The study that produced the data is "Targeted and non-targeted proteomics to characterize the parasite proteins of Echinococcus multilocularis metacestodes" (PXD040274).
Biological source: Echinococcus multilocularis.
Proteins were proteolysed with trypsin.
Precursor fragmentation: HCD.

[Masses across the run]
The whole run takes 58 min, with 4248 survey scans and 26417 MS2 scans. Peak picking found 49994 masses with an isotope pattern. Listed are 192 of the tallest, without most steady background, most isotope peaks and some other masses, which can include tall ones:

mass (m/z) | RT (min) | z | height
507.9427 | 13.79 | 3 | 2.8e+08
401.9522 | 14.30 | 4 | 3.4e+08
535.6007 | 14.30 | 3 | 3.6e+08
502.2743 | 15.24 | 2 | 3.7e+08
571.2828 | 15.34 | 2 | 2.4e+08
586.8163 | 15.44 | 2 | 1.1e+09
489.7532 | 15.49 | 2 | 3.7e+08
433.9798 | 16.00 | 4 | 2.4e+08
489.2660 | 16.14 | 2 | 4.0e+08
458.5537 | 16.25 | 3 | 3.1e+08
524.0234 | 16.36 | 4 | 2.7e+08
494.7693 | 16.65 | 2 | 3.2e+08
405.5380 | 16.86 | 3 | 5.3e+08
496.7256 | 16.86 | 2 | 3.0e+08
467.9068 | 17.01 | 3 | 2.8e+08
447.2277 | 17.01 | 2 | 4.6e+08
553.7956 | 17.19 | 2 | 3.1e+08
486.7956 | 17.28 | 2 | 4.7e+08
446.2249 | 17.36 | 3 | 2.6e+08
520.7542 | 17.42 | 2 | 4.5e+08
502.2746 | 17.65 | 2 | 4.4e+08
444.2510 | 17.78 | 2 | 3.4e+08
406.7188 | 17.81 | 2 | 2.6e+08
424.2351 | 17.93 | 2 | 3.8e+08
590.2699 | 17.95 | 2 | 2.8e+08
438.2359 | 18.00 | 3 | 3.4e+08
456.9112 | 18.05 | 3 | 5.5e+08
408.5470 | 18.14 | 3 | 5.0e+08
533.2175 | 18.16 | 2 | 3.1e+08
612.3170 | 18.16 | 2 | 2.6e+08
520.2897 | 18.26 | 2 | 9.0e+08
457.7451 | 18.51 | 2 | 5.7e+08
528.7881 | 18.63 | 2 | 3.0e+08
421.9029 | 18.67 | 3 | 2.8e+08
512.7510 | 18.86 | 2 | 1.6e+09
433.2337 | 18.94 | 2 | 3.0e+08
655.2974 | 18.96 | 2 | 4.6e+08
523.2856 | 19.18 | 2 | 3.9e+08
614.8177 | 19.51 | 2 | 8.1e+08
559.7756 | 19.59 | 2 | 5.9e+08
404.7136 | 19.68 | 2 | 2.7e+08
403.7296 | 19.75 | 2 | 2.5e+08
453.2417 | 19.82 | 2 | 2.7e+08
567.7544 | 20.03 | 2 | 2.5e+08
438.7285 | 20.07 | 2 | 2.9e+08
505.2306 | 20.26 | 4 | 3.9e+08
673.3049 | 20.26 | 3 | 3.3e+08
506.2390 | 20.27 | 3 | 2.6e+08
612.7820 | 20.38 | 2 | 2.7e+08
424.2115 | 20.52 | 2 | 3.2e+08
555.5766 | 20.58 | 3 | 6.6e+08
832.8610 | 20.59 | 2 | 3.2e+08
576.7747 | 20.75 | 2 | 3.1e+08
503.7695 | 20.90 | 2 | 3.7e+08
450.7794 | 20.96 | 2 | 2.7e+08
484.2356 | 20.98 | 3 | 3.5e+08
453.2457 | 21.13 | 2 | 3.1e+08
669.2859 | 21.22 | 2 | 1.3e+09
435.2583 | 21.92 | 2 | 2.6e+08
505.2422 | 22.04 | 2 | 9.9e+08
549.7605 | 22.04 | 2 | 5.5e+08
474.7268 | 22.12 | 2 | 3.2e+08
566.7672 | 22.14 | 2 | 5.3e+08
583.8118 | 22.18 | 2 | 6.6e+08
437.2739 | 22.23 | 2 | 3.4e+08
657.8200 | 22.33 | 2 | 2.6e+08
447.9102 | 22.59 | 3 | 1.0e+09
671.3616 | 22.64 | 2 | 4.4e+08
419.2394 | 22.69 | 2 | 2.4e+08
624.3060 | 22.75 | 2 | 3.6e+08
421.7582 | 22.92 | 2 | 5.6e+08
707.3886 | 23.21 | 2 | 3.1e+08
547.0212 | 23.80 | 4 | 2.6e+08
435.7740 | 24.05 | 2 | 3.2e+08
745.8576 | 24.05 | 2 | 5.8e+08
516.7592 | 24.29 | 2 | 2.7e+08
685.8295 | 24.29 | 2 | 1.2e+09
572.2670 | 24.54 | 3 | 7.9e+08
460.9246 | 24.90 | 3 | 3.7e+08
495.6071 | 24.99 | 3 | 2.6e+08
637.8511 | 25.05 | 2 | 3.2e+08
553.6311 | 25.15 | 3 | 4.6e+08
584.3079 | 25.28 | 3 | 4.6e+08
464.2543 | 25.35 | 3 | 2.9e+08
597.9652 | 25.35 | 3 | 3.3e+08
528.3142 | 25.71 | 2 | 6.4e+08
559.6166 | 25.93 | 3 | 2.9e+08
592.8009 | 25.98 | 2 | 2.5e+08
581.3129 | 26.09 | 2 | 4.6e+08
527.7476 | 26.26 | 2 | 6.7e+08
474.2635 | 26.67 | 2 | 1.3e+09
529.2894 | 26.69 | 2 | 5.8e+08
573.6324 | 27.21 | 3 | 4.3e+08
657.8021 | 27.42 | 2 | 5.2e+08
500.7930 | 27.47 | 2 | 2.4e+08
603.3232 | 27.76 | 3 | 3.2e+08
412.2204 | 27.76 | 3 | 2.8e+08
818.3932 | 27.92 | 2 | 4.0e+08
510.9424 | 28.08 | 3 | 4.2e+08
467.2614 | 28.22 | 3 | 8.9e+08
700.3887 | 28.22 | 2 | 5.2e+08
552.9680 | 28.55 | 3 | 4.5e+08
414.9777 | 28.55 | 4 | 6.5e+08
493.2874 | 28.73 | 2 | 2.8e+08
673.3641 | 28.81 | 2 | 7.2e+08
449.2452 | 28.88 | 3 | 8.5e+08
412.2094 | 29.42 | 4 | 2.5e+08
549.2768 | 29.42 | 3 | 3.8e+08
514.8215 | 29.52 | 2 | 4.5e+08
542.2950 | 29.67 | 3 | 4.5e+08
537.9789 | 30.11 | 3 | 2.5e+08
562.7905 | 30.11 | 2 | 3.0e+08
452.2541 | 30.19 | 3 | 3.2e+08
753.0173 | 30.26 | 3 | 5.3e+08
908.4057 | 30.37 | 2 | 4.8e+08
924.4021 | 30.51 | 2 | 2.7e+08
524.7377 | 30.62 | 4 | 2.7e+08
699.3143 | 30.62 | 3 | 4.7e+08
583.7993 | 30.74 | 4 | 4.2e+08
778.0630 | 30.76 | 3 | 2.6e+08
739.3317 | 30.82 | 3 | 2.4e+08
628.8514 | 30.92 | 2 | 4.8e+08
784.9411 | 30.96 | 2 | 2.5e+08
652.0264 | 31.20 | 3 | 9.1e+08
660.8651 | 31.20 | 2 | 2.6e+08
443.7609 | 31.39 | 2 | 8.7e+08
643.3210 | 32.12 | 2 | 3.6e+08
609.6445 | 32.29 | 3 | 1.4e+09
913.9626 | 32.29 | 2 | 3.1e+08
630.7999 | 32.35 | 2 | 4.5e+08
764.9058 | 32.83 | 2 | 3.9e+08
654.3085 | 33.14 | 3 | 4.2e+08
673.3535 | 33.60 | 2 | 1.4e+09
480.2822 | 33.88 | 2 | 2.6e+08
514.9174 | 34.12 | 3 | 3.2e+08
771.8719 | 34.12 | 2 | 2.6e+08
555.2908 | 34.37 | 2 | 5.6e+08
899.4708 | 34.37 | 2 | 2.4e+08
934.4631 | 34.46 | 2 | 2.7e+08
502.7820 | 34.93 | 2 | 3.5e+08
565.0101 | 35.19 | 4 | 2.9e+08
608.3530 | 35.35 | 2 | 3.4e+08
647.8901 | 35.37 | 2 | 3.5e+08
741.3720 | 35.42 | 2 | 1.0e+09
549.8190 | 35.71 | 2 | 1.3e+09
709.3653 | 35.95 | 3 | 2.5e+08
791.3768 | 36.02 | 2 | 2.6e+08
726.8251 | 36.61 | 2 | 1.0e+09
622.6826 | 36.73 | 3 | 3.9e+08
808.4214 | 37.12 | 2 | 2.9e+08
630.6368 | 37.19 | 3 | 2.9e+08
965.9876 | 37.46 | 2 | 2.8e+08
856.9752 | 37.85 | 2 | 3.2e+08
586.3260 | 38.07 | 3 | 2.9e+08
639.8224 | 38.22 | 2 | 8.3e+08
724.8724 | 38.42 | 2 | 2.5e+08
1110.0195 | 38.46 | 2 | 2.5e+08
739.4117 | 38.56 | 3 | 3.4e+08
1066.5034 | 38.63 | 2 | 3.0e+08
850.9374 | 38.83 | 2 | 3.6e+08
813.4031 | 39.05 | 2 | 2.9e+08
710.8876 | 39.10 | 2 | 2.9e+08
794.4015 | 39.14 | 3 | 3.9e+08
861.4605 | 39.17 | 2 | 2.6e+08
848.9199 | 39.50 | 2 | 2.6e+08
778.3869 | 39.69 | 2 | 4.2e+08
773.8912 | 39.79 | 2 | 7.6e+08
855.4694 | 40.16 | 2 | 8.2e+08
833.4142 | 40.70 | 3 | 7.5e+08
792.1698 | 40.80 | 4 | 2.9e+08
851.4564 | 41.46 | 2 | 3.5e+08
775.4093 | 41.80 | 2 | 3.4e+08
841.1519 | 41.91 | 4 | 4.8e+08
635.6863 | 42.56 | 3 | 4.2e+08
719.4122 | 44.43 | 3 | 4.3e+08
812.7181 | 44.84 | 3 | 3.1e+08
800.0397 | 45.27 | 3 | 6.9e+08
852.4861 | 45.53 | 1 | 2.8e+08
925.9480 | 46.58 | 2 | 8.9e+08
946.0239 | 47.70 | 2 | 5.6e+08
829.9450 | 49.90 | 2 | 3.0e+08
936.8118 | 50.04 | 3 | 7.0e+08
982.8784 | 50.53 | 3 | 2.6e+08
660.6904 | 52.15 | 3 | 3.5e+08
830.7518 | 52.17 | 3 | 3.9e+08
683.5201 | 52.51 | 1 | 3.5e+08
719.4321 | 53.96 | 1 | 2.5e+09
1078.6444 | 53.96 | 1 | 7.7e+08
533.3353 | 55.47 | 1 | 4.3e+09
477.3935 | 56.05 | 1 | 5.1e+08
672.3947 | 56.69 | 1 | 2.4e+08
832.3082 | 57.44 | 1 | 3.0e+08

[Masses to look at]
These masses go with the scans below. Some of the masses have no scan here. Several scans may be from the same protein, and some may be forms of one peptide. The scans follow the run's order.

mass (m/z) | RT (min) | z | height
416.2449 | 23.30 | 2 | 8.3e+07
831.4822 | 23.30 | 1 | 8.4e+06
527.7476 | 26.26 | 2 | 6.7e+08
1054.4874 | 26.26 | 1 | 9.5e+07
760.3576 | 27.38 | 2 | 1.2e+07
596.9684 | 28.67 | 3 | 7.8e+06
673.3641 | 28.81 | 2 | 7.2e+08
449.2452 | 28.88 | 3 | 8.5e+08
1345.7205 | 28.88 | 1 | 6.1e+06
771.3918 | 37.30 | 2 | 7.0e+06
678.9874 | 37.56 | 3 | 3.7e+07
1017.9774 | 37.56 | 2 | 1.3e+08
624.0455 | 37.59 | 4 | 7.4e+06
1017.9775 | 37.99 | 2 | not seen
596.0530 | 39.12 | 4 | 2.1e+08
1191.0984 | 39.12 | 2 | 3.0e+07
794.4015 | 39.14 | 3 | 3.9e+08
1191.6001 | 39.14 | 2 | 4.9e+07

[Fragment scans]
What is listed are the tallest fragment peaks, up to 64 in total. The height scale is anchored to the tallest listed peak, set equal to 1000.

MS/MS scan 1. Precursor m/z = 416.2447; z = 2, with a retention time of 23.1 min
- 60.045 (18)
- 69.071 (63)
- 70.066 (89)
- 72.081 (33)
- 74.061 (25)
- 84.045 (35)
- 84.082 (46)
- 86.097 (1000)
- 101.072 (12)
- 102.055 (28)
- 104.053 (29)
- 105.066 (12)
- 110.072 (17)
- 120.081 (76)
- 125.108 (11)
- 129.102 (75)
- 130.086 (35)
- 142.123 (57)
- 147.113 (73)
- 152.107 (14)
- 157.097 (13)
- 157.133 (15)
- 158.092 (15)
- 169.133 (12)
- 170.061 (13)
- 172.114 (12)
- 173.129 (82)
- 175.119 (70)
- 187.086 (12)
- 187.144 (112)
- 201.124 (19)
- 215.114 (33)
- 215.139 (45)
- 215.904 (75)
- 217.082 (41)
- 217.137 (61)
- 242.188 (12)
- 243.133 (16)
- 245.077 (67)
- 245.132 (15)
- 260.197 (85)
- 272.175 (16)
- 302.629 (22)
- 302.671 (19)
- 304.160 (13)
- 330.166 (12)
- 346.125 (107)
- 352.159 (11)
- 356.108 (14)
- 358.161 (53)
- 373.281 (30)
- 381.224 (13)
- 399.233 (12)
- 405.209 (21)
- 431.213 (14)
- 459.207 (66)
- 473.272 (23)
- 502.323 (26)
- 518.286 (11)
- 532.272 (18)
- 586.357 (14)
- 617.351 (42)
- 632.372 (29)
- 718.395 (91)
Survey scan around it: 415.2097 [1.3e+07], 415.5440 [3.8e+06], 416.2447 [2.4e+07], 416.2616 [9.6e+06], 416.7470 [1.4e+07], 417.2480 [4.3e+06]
Possible sequences:
#1 ITDELLK (secure)
From: phosphoenolpyruvate carboxykinase (GTP) (I3NX80)
Fragment assignments:
immonium T	74.061
immonium E-H2O	84.045
immonium K-NH3	84.082
immonium L/I	86.097
immonium E	102.055
y1-H2O	129.102
y1-NH3	130.086
y1	147.113
a2	187.144
b2	215.139
int(TD)	217.082
y2-H2O	242.188
int(EL)	243.133
int(DE)	245.077
y2	260.197
b3	330.166
int(TDE)	346.125
int(DEL)	358.161
y3	373.281
a4	431.213
b4	459.207
y4	502.323
y5	617.351
y6	718.395

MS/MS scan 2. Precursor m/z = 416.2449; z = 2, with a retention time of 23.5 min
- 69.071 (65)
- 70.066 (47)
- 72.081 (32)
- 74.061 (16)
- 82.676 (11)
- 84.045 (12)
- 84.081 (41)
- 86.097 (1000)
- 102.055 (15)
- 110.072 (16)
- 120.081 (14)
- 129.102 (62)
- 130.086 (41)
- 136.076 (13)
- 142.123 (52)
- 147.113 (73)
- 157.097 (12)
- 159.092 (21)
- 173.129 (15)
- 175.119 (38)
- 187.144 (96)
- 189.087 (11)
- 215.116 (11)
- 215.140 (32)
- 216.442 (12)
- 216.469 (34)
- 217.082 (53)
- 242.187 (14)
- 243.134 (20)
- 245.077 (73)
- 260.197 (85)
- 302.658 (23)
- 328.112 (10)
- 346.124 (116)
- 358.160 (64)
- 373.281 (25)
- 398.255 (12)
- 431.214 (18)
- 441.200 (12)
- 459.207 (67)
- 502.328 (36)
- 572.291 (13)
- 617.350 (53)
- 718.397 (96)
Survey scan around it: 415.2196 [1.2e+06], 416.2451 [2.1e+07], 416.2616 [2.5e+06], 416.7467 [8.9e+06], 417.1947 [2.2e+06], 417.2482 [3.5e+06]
The same precursor as scan 1 and at about the same time. The peaks in common include that scan's b2, b4, y1, y2, y3, y4, y5 and y6.
Possible sequences:
#1 ITDELLK (secure)
From: phosphoenolpyruvate carboxykinase (GTP) (I3NX80)
Fragment assignments:
immonium T	74.061
immonium E-H2O	84.045
immonium K-NH3	84.081
immonium L/I	86.097
immonium E	102.055
y1-H2O	129.102
y1-NH3	130.086
y1	147.113
a2	187.144
int(TD-CO)	189.087
b2	215.140
int(TD)	217.082
y2-H2O	242.187
int(EL)	243.134
int(DE)	245.077
y2	260.197
int(TDE-H2O)	328.112
int(TDE)	346.124
int(DEL)	358.160
y3	373.281
a4	431.214
b4-H2O	441.200
b4	459.207
y4	502.328
b5	572.291
y5	617.350
y6	718.397

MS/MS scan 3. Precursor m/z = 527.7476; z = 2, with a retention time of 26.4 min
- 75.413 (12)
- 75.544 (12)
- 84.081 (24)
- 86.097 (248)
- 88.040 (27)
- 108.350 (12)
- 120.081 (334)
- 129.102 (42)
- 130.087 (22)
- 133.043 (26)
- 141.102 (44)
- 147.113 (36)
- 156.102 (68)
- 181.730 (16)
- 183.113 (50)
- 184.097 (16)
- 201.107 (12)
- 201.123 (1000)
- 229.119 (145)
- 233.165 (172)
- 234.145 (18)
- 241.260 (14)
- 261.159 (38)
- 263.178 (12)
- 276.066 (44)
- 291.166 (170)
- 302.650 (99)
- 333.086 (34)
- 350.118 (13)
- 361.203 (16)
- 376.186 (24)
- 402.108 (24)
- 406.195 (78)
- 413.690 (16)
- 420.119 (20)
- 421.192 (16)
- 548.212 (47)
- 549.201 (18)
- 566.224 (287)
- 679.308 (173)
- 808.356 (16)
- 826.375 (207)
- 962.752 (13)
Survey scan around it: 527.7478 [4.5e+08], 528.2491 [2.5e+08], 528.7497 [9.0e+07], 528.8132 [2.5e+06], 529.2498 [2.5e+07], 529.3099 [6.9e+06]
Possible sequences:
#1 DIFIC(+57.02)DGSK (secure)
From: phosphoenolpyruvate carboxykinase (GTP) (I3NX80)
Fragment assignments:
immonium K-NH3	84.081
immonium L/I	86.097
a1	88.040
immonium F	120.081
y1-H2O	129.102
y1-NH3	130.087
immonium C(cam)	133.043
y1	147.113
a2	201.123
b2	229.119
int(IF-CO)	233.165
y2	234.145
int(IF)	261.159
int(C(+57.02)D)	276.066
y3	291.166
int(C(+57.02)DG)	333.086
b3	376.186
y4	406.195
y7^2+	413.690
int(C(+57.02)DGS)	420.119
int(FIC(+57.02))	421.192
y5-H2O	548.212
y5-NH3	549.201
y5	566.224
y6	679.308
y7-H2O	808.356
y7	826.375

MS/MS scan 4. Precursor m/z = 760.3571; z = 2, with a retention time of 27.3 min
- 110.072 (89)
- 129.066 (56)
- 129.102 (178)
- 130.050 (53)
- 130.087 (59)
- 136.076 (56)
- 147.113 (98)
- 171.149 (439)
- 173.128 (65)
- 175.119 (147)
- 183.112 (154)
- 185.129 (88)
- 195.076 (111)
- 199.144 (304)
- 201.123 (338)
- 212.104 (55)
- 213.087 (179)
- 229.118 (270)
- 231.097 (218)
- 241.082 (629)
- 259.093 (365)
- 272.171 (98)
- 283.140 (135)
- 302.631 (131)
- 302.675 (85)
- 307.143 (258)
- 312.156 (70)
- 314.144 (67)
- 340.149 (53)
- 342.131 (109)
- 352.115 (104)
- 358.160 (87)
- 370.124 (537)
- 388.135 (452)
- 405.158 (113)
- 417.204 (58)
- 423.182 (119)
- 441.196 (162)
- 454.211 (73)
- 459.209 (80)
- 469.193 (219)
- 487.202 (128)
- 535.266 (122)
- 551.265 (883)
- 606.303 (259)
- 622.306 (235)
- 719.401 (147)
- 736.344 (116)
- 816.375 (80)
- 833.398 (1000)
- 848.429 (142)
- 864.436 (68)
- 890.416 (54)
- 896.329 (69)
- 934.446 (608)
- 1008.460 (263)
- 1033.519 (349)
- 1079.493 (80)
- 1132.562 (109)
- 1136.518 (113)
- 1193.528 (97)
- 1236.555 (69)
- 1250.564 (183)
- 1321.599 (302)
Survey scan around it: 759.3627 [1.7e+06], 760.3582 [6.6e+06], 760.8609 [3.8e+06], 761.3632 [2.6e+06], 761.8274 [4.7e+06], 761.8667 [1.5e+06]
Possible sequences:
#1 EEEVVTPNAPFC(+57.02)K (secure)
From: phosphoenolpyruvate carboxykinase (GTP) (I3NX80)
Fragment assignments:
y1-H2O	129.102
y1-NH3	130.087
y1	147.113
int(VV-CO)	171.149
int(VT-CO)	173.128
int(VT-H2O)	183.112
int(VV)	199.144
int(VT)	201.123
int(PN)	212.104
int(EV)	229.118
a2	231.097
b2-H2O	241.082
b2	259.093
int(PNA)	283.140
y2	307.143
int(EEV-H2O)	340.149
int(EEV)	358.160
b3-H2O	370.124
b3	388.135
int(PFC(+57.02))	405.158
y7^2+	417.204
y3	454.211
y8-NH3^2+	459.209
b4-H2O	469.193
b4	487.202
y4	551.265
y5	622.306
y6	736.344
y7-NH3	816.375
y7	833.398
y8	934.446
y9	1033.519

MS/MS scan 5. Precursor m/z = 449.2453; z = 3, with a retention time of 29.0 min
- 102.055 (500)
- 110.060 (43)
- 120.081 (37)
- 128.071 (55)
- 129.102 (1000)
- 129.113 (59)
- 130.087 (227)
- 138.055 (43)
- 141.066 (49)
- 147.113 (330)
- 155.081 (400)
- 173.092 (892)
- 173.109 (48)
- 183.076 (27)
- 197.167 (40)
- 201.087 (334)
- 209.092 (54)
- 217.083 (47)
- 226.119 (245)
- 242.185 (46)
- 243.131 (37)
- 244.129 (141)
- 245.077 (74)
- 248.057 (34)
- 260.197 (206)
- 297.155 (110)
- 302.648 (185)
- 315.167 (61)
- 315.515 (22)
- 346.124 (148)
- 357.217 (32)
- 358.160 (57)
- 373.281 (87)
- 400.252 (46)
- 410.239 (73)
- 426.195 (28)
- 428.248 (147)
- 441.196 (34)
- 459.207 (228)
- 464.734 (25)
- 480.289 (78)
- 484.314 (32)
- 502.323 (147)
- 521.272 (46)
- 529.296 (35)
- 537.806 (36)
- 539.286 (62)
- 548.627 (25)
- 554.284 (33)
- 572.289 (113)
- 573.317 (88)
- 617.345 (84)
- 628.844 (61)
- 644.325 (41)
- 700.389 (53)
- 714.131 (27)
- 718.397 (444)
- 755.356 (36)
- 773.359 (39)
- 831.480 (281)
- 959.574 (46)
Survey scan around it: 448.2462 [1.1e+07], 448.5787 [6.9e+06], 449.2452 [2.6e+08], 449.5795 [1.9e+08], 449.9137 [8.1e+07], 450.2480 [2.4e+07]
Against scan 2, the neutral mass is about 514.24 Da heavier. Recurring here: that scan's y1, y2, y3, y4, y5 and y6.
Possible sequences:
#1 AEADKITDELLK (secure)
From: phosphoenolpyruvate carboxykinase (GTP) (I3NX80)
Fragment assignments:
immonium E	102.055
y1-H2O	129.102
y1-NH3	130.087
y1	147.113
a2	173.092
b2-H2O	183.076
b2	201.087
int(TD)	217.083
y2-H2O	242.185
a3	244.129
int(DE)	245.077
y2	260.197
int(ADK)	315.167
int(TDE)	346.124
int(DEL)	358.160
y3	373.281
int(ADKI)	428.248
int(ITDE)	459.207
y8^2+	480.289
y4-H2O	484.314
y4	502.323
y9-NH3^2+	529.296
y9^2+	537.806
y10^2+	573.317
y5	617.345
y11-H2O^2+	628.844
y6-H2O	700.389
y6	718.397
y7	831.480
y8	959.574

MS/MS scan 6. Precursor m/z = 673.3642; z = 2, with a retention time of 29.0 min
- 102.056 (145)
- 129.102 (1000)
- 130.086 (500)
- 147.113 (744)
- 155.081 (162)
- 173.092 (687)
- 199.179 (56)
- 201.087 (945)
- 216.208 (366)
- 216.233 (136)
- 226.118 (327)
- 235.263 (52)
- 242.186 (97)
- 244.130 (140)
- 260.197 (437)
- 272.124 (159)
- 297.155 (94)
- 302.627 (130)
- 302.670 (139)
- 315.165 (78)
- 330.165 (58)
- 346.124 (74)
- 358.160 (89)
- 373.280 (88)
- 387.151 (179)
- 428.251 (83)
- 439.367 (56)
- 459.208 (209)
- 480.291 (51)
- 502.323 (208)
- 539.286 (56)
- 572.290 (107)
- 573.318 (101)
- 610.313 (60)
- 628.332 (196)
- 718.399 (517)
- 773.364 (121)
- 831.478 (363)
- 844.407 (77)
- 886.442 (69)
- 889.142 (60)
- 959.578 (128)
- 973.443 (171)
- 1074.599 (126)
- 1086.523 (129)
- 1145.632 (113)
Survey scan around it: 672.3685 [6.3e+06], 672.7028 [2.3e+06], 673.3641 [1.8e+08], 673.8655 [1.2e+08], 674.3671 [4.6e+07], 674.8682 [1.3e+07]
Same neutral mass as scan 5, at another charge and at about the same time. The peaks in common include that scan's y2, y3, y4, y6, y7, y8, y8^2+ and y10^2+.
Possible sequences:
#1 AEADKITDELLK (secure)
From: phosphoenolpyruvate carboxykinase (GTP) (I3NX80)
Fragment assignments:
immonium E	102.056
y1-H2O	129.102
y1-NH3	130.086
y1	147.113
a2	173.092
b2	201.087
y2-H2O	242.186
a3	244.130
y2	260.197
b3	272.124
int(ADK)	315.165
int(ITD)	330.165
int(TDE)	346.124
int(DEL)	358.160
y3	373.280
b4	387.151
int(ADKI)	428.251
int(ITDE)	459.208
y8^2+	480.291
y4	502.323
y10^2+	573.318
b6-H2O	610.313
b6	628.332
y6	718.399
y7	831.478
b8	844.407
y8	959.578
b9	973.443
y9	1074.599
b10	1086.523
y10	1145.632

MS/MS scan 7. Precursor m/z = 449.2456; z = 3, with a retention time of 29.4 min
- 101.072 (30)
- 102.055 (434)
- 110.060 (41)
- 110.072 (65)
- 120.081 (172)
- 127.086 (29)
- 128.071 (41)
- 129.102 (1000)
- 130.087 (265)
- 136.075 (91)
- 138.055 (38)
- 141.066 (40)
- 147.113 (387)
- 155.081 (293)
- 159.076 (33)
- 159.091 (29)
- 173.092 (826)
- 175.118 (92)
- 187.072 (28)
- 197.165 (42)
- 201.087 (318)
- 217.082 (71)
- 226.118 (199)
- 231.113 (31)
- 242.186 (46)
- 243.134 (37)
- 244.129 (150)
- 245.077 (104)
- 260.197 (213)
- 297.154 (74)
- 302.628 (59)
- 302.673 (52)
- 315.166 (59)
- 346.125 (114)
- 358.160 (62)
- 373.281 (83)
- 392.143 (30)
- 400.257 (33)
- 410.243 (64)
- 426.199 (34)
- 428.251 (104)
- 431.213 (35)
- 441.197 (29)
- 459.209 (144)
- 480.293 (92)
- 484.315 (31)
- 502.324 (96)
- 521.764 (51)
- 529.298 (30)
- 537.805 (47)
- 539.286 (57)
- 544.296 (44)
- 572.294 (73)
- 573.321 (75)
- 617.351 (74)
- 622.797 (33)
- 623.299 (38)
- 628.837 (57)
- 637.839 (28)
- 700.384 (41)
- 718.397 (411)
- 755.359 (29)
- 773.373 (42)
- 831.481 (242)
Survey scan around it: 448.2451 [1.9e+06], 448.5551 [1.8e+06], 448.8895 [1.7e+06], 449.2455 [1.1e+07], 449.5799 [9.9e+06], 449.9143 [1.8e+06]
The same precursor as scan 5 and at about the same time. Recurring here: scan 5's y3, y4, y5, y6, y7, y8^2+, y9^2+ and y10^2+.
Possible sequences:
#1 AEADKITDELLK (secure)
From: phosphoenolpyruvate carboxykinase (GTP) (I3NX80)
Fragment assignments:
immonium E	102.055
y1-H2O	129.102
y1-NH3	130.087
y1	147.113
int(AD-CO)	159.076
a2	173.092
int(AD)	187.072
b2	201.087
int(TD)	217.082
y2-H2O	242.186
int(EL)	243.134
a3	244.129
int(DE)	245.077
y2	260.197
int(ADK)	315.166
int(TDE)	346.125
int(DEL)	358.160
y3	373.281
int(ADKI)	428.251
int(ITDE)	459.209
y8^2+	480.293
y4-H2O	484.315
y4	502.324
y9^2+	537.805
y10^2+	573.321
y5	617.351
y11-H2O^2+	628.837
y11^2+	637.839
y6-H2O	700.384
y6	718.397
y7	831.481

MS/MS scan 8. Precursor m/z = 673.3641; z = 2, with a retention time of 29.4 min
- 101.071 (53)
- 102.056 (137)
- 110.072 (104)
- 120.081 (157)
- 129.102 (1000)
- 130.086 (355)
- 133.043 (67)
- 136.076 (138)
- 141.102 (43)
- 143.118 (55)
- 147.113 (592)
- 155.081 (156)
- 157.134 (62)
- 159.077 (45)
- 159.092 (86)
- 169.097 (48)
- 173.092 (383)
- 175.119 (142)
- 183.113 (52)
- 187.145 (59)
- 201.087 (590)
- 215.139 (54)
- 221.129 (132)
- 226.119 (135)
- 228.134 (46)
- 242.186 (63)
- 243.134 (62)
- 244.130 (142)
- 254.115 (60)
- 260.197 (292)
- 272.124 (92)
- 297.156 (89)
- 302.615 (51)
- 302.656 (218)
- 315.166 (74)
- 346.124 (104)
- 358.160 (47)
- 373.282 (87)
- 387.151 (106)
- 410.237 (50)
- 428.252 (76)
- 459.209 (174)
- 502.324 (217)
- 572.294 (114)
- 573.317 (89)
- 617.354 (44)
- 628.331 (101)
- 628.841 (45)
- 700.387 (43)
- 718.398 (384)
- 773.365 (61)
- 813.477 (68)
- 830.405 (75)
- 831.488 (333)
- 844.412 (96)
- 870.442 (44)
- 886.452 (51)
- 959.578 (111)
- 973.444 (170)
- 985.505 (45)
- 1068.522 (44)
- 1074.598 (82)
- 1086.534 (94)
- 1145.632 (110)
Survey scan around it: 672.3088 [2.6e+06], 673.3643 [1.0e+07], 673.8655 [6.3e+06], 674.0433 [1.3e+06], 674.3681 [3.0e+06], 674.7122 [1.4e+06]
Same precursor as scan 6 and at about the same time. The peaks in common include that scan's y2, y3, y4, y6, y7, y8, y9 and y10.
Possible sequences:
#1 AEADKITDELLK (secure)
From: phosphoenolpyruvate carboxykinase (GTP) (I3NX80)
Fragment assignments:
immonium E	102.056
y1-H2O	129.102
y1-NH3	130.086
y1	147.113
a2	173.092
int(IT-CO)	187.145
b2	201.087
int(IT)	215.139
y2-H2O	242.186
int(EL)	243.134
a3	244.130
b3-H2O	254.115
y2	260.197
b3	272.124
int(ADK)	315.166
int(TDE)	346.124
int(DEL)	358.160
y3	373.282
b4	387.151
int(ADKI)	428.252
int(ITDE)	459.209
y4	502.324
y5	617.354
b6	628.331
y11-H2O^2+	628.841
y6-H2O	700.387
y6	718.398
y7-H2O	813.477
y7	831.488
b8	844.412
y8	959.578
b9	973.444
b10-H2O	1068.522
y9	1074.598
b10	1086.534
y10	1145.632

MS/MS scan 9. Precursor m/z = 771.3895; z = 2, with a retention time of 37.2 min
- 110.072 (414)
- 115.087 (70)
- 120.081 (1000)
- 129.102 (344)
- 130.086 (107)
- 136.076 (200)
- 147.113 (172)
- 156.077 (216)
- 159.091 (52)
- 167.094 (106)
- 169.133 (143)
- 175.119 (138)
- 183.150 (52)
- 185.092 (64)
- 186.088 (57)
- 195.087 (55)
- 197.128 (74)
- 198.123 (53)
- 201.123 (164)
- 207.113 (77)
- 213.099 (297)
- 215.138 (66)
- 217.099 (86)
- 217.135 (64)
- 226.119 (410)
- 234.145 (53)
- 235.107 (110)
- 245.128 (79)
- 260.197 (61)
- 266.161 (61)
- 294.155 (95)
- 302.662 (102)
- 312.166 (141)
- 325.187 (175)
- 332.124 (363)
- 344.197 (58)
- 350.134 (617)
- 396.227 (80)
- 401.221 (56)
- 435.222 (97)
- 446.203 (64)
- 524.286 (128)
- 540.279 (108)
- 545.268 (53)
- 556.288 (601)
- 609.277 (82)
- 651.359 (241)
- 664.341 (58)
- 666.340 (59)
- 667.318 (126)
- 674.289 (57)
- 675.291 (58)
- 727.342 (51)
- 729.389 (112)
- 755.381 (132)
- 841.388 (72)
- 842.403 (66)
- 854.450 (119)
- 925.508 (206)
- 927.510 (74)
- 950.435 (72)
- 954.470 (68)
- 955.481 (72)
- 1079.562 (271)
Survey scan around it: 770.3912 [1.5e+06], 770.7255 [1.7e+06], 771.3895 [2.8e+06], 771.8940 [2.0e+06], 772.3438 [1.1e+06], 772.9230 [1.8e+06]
Possible sequences:
#1 FSDLPQVAQPFVGH (secure)
From: phosphoenolpyruvate carboxykinase (GTP) (I3NX80)
Fragment assignments:
immonium H	110.072
immonium F	120.081
y1	156.077
y2-H2O	195.087
int(PQ-CO)	198.123
a2	207.113
y2	213.099
b2-H2O	217.099
int(PF-CO)	217.135
int(PQ)	226.119
b2	235.107
int(PF)	245.128
y3-H2O	294.155
y3	312.166
int(PQV)	325.187
b3-H2O	332.124
int(PFV)	344.197
b3	350.134
int(PFVG)	401.221
int(PQVAQ)	524.286
y10^2+	540.279
y5	556.288
y6-NH3	667.318
y7	755.381
y8	854.450
y10	1079.562

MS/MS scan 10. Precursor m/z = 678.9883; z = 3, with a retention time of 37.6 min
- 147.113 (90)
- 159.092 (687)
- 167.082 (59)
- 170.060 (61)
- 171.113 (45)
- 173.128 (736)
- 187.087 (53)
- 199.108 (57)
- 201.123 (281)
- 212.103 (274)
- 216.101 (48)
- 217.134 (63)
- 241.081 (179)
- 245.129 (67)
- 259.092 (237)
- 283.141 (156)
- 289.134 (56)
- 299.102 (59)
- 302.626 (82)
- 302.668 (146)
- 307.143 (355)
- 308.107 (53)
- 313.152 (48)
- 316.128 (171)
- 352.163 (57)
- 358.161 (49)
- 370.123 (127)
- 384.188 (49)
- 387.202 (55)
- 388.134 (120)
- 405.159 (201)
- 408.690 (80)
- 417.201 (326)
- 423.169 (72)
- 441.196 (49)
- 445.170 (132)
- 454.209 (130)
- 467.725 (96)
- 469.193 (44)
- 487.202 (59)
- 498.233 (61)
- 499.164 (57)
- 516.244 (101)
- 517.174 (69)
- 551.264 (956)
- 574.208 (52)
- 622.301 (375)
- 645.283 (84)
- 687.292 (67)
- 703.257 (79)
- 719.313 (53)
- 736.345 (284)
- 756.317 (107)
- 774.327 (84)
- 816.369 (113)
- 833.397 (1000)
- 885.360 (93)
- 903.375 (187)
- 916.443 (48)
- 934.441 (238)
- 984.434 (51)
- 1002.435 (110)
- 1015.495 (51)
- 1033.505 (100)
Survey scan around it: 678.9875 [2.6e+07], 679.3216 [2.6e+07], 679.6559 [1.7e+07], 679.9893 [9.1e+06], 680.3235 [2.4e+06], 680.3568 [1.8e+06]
Compared with scan 4, the neutral mass is about 515.24 Da heavier. Shared peaks include scan 4's y3, y4, y5, y6, y7, y7^2+, y8 and y9. Shifted by that mass: that scan's b2 to 774.327 (b6 here), b3 to 903.375 (b7 here), b4 to 1002.435 (b8 here).
Possible sequences:
#1 SLWEEEEVVTPNAPFC(+57.02)K (secure)
From: phosphoenolpyruvate carboxykinase (GTP) (I3NX80)
Fragment assignments:
y1	147.113
immonium W	159.092
int(TP-CO)	171.113
a2	173.128
int(TP)	199.108
b2	201.123
int(PN)	212.103
int(PF-CO)	217.134
int(EE-H2O)	241.081
int(PF)	245.129
int(EE)	259.092
int(PNA)	283.141
y2-H2O	289.134
y2	307.143
int(FC(+57.02))	308.107
int(TPN)	313.152
int(WE)	316.128
int(EEV)	358.161
int(EEE-H2O)	370.123
int(TPNA)	384.188
b3	387.202
int(EEE)	388.134
int(PFC(+57.02))	405.159
y7-NH3^2+	408.690
y7^2+	417.201
int(WEE)	445.170
y3	454.209
y8^2+	467.725
int(EEEV)	487.202
b4-H2O	498.233
b4	516.244
int(EEEE)	517.174
y4	551.264
y5	622.301
b5	645.283
int(PNAPFC(+57.02))	687.292
y6-NH3	719.313
y6	736.345
b6-H2O	756.317
b6	774.327
y7-NH3	816.369
y7	833.397
b7-H2O	885.360
b7	903.375
y8-H2O	916.443
y8	934.441
b8-H2O	984.434
b8	1002.435
y9-H2O	1015.495
y9	1033.505

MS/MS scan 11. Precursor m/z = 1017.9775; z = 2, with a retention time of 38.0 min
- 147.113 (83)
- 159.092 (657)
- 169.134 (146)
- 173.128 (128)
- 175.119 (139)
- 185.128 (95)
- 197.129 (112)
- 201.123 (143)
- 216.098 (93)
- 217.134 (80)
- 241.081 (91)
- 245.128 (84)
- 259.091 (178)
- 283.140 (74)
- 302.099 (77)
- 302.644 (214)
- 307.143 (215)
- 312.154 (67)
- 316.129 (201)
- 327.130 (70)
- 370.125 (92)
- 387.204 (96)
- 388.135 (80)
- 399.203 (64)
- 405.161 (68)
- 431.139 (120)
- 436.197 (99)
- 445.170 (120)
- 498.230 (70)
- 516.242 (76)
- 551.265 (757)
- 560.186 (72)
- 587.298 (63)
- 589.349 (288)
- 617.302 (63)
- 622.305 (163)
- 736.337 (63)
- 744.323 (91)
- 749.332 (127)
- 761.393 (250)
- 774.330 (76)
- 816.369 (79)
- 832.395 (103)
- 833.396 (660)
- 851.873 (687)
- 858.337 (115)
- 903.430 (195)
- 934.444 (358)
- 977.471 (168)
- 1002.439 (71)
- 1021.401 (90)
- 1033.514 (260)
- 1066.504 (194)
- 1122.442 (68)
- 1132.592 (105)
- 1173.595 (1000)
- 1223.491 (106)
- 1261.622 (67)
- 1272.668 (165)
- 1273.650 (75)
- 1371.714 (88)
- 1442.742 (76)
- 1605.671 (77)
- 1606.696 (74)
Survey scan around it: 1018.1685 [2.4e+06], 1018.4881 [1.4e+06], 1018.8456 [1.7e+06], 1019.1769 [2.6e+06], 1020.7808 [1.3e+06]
Same neutral mass as scan 10, at another charge and at about the same time. Recurring here: scan 10's y1, y2, y4, y5, y6, y7, y8 and y9.
Possible sequences:
#1 SLWEEEEVVTPNAPFC(+57.02)K (secure)
From: phosphoenolpyruvate carboxykinase (GTP) (I3NX80)
Fragment assignments:
y1	147.113
immonium W	159.092
a2	173.128
b2	201.123
int(PNA)	283.140
y2	307.143
int(EEE-H2O)	370.125
b3	387.204
int(EEE)	388.135
int(PFC(+57.02))	405.161
int(WEE)	445.170
b4-H2O	498.230
b4	516.242
y4	551.265
y5	622.305
y6	736.337
b6	774.330
y7-NH3	816.369
y7	833.396
y8	934.444
b8	1002.439
y9	1033.514
y10	1132.592
y11	1261.622

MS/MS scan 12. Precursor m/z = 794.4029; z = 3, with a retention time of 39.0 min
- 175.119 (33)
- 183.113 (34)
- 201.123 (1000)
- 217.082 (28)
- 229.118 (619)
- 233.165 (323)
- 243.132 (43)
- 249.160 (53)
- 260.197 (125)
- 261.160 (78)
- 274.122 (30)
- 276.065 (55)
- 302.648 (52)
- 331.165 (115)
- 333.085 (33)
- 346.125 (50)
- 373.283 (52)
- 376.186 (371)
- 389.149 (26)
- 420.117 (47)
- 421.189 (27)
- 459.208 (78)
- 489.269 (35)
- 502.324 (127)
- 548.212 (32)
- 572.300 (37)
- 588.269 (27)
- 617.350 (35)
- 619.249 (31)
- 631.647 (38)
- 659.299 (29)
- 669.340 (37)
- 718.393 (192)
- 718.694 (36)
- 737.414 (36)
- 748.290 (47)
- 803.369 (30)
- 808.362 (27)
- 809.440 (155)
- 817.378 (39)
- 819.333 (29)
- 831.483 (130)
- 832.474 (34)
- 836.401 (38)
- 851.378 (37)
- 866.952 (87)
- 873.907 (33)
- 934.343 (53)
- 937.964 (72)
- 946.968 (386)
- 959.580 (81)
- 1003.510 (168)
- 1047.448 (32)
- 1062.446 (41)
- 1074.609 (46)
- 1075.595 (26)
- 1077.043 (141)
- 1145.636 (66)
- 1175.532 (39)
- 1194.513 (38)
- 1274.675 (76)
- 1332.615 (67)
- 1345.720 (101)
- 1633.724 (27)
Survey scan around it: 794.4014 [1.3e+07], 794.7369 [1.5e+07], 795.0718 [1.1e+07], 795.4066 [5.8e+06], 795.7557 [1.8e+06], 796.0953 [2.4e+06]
Against scan 7, the neutral mass is about 1035.47 Da heavier. Shared peaks include that scan's y2, y3, y4, y5, y6 and y7.
Possible sequences:
#1 DIFIC(+57.02)DGSKAEADKITDELLK (secure)
From: phosphoenolpyruvate carboxykinase (GTP) (I3NX80)
Fragment assignments:
a2	201.123
int(TD)	217.082
b2	229.118
int(IF-CO)	233.165
int(EL)	243.132
y2	260.197
int(IF)	261.160
int(IC(+57.02))	274.122
int(C(+57.02)D)	276.065
int(C(+57.02)DG)	333.085
int(TDE)	346.125
y3	373.283
b3	376.186
int(IC(+57.02)D)	389.149
int(C(+57.02)DGS)	420.117
int(FIC(+57.02))	421.189
int(ITDE)	459.208
b4	489.269
y4	502.324
y5	617.350
y18^3+	669.340
y6	718.393
y13^2+	737.414
y15^2+	809.440
y7	831.483
y16^2+	866.952
y17-H2O^2+	937.964
y17^2+	946.968
y8	959.580
y18^2+	1003.510
y9	1074.609
y19^2+	1077.043
y10	1145.636
y11	1274.675
y12	1345.720

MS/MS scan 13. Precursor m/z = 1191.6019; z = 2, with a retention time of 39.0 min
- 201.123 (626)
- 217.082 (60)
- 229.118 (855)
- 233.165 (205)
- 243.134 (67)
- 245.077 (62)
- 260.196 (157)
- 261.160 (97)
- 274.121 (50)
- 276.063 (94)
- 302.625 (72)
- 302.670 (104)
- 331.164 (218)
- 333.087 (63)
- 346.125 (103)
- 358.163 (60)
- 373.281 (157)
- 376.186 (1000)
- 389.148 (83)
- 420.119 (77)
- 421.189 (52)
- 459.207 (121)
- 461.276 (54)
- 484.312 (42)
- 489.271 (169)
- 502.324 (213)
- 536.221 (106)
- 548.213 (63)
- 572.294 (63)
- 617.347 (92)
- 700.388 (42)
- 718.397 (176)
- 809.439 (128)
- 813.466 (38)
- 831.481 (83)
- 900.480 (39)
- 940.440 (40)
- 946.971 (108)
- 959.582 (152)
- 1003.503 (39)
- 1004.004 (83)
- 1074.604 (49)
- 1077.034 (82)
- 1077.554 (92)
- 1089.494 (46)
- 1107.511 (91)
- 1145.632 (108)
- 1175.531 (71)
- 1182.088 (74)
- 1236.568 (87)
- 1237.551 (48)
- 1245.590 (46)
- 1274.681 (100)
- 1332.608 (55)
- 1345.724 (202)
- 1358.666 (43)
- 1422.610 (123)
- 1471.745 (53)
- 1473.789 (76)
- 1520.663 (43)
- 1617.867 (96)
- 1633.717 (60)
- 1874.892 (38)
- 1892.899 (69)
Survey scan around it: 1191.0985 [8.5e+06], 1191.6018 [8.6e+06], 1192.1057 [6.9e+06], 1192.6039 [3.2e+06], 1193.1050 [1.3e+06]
Possible sequences:
#1 DIFIC(+57.02)DGSKAEADKITDELLK as its M+1 isotope (secure)
From: phosphoenolpyruvate carboxykinase (GTP) (I3NX80)
Fragment assignments:
a2	201.123
int(TD)	217.082
b2	229.118
int(IF-CO)	233.165
int(EL)	243.134
int(DE)	245.077
y2	260.196
int(IF)	261.160
int(IC(+57.02))	274.121
int(C(+57.02)D)	276.063
int(C(+57.02)DG)	333.087
int(TDE)	346.125
int(DEL)	358.163
y3	373.281
b3	376.186
int(IC(+57.02)D)	389.148
int(C(+57.02)DGS)	420.119
int(FIC(+57.02))	421.189
int(ITDE)	459.207
a4	461.276
y4-H2O	484.312
b4	489.271
y4	502.324
int(FIC(+57.02)D)	536.221
y5	617.347
y6-H2O	700.388
y6	718.397
y15^2+	809.439
y7-H2O	813.466
y7	831.481
b17^2+	940.440
y17^2+	946.971
y8	959.582
y18^2+	1003.503
y18^2+ M+1	1004.004
y9	1074.604
y19^2+	1077.034
b10-H2O	1089.494
b10	1107.511
y10	1145.632
parent-H2O^2+	1182.088
b11	1236.568
y11	1274.681
y12	1345.724
b13	1422.610
y15	1617.867
y17-H2O	1874.892
y17	1892.899

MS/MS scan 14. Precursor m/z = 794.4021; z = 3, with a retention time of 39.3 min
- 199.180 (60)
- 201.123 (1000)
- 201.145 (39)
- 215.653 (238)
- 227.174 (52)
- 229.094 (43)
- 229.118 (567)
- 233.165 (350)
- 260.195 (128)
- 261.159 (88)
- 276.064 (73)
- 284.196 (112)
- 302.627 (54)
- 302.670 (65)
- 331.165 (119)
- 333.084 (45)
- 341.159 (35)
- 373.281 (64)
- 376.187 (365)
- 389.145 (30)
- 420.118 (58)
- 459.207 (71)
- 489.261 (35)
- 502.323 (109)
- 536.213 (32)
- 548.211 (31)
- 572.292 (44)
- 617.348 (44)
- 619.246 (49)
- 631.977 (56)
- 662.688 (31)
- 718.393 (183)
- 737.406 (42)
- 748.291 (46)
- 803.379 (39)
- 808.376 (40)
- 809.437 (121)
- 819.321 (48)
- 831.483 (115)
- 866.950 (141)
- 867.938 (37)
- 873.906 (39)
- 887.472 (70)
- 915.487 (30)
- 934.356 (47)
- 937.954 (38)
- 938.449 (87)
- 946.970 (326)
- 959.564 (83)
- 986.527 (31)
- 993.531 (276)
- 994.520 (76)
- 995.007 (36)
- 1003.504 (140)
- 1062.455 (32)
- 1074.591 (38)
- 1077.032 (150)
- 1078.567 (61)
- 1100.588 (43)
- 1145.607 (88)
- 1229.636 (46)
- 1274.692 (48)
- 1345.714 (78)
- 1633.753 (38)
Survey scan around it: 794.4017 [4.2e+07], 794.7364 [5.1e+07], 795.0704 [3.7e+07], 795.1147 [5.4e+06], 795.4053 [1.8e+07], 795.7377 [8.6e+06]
Same precursor as scan 12 and at about the same time. Shared peaks include that scan's y11, y12, y13^2+, y15^2+, y16^2+, y17^2+, y18^2+ and y19^2+.
Possible sequences:
#1 DIFIC(+57.02)DGSKAEADKITDELLK (secure)
From: phosphoenolpyruvate carboxykinase (GTP) (I3NX80)
Fragment assignments:
int(LL-CO)	199.180
a2	201.123
int(LL)	227.174
b2	229.118
int(IF-CO)	233.165
y2	260.195
int(IF)	261.159
int(C(+57.02)D)	276.064
int(C(+57.02)DG)	333.084
y3	373.281
b3	376.187
int(IC(+57.02)D)	389.145
int(C(+57.02)DGS)	420.118
int(ITDE)	459.207
y4	502.323
int(FIC(+57.02)D)	536.213
y5	617.348
y6	718.393
y13^2+	737.406
y15^2+	809.437
y7	831.483
y16^2+	866.950
b16-H2O^2+	873.906
y17-H2O^2+	937.954
y17-NH3^2+	938.449
y17^2+	946.970
y8	959.564
y18-NH3^2+	995.007
y18^2+	1003.504
y9	1074.591
y19^2+	1077.032
y11	1274.692
y12	1345.714

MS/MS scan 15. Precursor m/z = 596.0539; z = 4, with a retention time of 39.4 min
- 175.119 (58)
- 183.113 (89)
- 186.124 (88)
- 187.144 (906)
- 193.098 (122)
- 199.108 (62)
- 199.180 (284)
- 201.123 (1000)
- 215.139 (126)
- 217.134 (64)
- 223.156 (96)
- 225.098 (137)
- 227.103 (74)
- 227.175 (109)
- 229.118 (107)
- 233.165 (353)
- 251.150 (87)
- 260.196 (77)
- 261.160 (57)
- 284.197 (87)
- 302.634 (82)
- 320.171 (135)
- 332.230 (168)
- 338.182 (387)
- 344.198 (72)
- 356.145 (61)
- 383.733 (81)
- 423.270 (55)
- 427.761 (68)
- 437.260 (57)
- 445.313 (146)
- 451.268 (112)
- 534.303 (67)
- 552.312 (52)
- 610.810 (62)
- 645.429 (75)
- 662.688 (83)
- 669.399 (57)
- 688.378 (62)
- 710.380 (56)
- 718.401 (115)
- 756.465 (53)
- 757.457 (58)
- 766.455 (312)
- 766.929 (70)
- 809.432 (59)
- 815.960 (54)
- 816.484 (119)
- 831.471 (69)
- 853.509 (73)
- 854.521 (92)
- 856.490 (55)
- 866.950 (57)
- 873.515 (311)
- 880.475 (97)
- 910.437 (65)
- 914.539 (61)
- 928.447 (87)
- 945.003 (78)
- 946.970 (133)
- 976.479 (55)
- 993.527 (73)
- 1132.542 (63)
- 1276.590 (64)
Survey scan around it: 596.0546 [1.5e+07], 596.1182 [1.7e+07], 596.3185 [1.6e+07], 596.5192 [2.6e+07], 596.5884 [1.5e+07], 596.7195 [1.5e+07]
The same neutral mass as scan 12, in a different charge state and at about the same time. The peaks in common include that scan's b2, y2, y6, y7, y15^2+, y16^2+ and y17^2+.
Possible sequences:
#1 DIFIC(+57.02)DGSKAEADKITDELLK (probable)
From: phosphoenolpyruvate carboxykinase (GTP) (I3NX80)
Fragment assignments:
y3^2+	187.144
a2	201.123
b2	229.118
y2	260.196
y6	718.401
y15^2+	809.432
y7	831.471
y16^2+	866.950
y17^2+	946.970
Probable co-eluting peptide: TIISHIPDDRLIMSFGSGYGGNSLLGKK (5+), giving b2 215.139, y3 332.230, y4 445.313, b5 552.312, y6 645.429, y9 873.515

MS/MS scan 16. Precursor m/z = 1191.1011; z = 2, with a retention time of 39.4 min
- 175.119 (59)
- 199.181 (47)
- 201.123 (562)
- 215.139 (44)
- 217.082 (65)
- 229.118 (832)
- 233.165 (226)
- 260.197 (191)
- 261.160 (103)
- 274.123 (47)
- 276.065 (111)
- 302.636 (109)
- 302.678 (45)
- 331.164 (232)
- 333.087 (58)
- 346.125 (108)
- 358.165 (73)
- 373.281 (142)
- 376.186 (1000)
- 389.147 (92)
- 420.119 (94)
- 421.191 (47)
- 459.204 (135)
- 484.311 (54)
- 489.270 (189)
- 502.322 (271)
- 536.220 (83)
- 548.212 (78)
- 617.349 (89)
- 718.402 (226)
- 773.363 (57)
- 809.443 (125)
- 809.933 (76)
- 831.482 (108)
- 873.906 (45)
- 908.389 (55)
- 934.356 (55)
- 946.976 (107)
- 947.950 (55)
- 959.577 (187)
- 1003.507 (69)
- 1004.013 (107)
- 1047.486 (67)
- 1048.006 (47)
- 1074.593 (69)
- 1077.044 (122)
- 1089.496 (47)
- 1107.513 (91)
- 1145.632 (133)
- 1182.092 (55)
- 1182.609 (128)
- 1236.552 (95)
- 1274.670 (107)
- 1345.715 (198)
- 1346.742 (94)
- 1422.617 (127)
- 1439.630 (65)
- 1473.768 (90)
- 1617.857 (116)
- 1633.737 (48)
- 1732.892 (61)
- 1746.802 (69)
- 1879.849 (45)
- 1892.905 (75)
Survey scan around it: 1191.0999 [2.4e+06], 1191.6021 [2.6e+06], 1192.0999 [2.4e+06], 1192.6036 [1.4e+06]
The same neutral mass as scan 12, in a different charge state and at about the same time. Shared peaks include that scan's y9, y10, y11, y12, y15^2+, y17^2+, y18^2+ and y19^2+.
Possible sequences:
#1 DIFIC(+57.02)DGSKAEADKITDELLK (secure)
From: phosphoenolpyruvate carboxykinase (GTP) (I3NX80)
Fragment assignments:
a2	201.123
int(IT)	215.139
int(TD)	217.082
b2	229.118
int(IF-CO)	233.165
y2	260.197
int(IF)	261.160
int(IC(+57.02))	274.123
int(C(+57.02)D)	276.065
int(C(+57.02)DG)	333.087
int(TDE)	346.125
y3	373.281
b3	376.186
int(IC(+57.02)D)	389.147
int(C(+57.02)DGS)	420.119
int(FIC(+57.02))	421.191
int(ITDE)	459.204
y4-H2O	484.311
b4	489.270
y4	502.322
int(FIC(+57.02)D)	536.220
y5	617.349
y6	718.402
y15^2+	809.443
y7	831.482
b8	908.389
y17^2+	946.976
y8	959.577
y18^2+	1003.507
y18^2+ M+1	1004.013
y9	1074.593
y19^2+	1077.044
b10-H2O	1089.496
b10	1107.513
y10	1145.632
parent-H2O^2+	1182.092
b11	1236.552
y11	1274.670
y12	1345.715
b13	1422.617
y15	1617.857
y16	1732.892
b17	1879.849
y17	1892.905

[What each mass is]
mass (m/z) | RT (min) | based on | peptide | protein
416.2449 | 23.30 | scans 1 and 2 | ITDELLK | phosphoenolpyruvate carboxykinase (GTP) (I3NX80)
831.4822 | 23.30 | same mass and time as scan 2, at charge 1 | ITDELLK | phosphoenolpyruvate carboxykinase (GTP) (I3NX80)
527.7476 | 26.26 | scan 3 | DIFIC(+57.02)DGSK | phosphoenolpyruvate carboxykinase (GTP) (I3NX80)
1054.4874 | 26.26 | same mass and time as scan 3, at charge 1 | DIFIC(+57.02)DGSK | phosphoenolpyruvate carboxykinase (GTP) (I3NX80)
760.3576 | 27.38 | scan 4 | EEEVVTPNAPFC(+57.02)K | phosphoenolpyruvate carboxykinase (GTP) (I3NX80)
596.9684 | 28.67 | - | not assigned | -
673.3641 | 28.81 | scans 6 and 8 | AEADKITDELLK | phosphoenolpyruvate carboxykinase (GTP) (I3NX80)
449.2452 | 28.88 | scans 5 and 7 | AEADKITDELLK | phosphoenolpyruvate carboxykinase (GTP) (I3NX80)
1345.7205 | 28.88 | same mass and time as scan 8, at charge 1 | AEADKITDELLK | phosphoenolpyruvate carboxykinase (GTP) (I3NX80)
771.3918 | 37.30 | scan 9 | FSDLPQVAQPFVGH | phosphoenolpyruvate carboxykinase (GTP) (I3NX80)
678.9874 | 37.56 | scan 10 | SLWEEEEVVTPNAPFC(+57.02)K | phosphoenolpyruvate carboxykinase (GTP) (I3NX80)
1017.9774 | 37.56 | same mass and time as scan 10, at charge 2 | SLWEEEEVVTPNAPFC(+57.02)K | phosphoenolpyruvate carboxykinase (GTP) (I3NX80)
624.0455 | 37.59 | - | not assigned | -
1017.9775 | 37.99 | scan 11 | SLWEEEEVVTPNAPFC(+57.02)K | phosphoenolpyruvate carboxykinase (GTP) (I3NX80)
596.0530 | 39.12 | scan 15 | DIFIC(+57.02)DGSKAEADKITDELLK | phosphoenolpyruvate carboxykinase (GTP) (I3NX80)
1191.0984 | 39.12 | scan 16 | DIFIC(+57.02)DGSKAEADKITDELLK | phosphoenolpyruvate carboxykinase (GTP) (I3NX80)
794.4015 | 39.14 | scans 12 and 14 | DIFIC(+57.02)DGSKAEADKITDELLK | phosphoenolpyruvate carboxykinase (GTP) (I3NX80)
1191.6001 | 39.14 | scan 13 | DIFIC(+57.02)DGSKAEADKITDELLK as its M+1 isotope | phosphoenolpyruvate carboxykinase (GTP) (I3NX80)

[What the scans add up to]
- Scans 1, 2, 3, 4, 5, 6, 7, 8, 9, 10, 11, 12, 13, 14, 15 and 16: 7 peptides of phosphoenolpyruvate carboxykinase (GTP) (I3NX80). These scans cover residues 4-20, 23-36 and 61-81 of its 644 residues.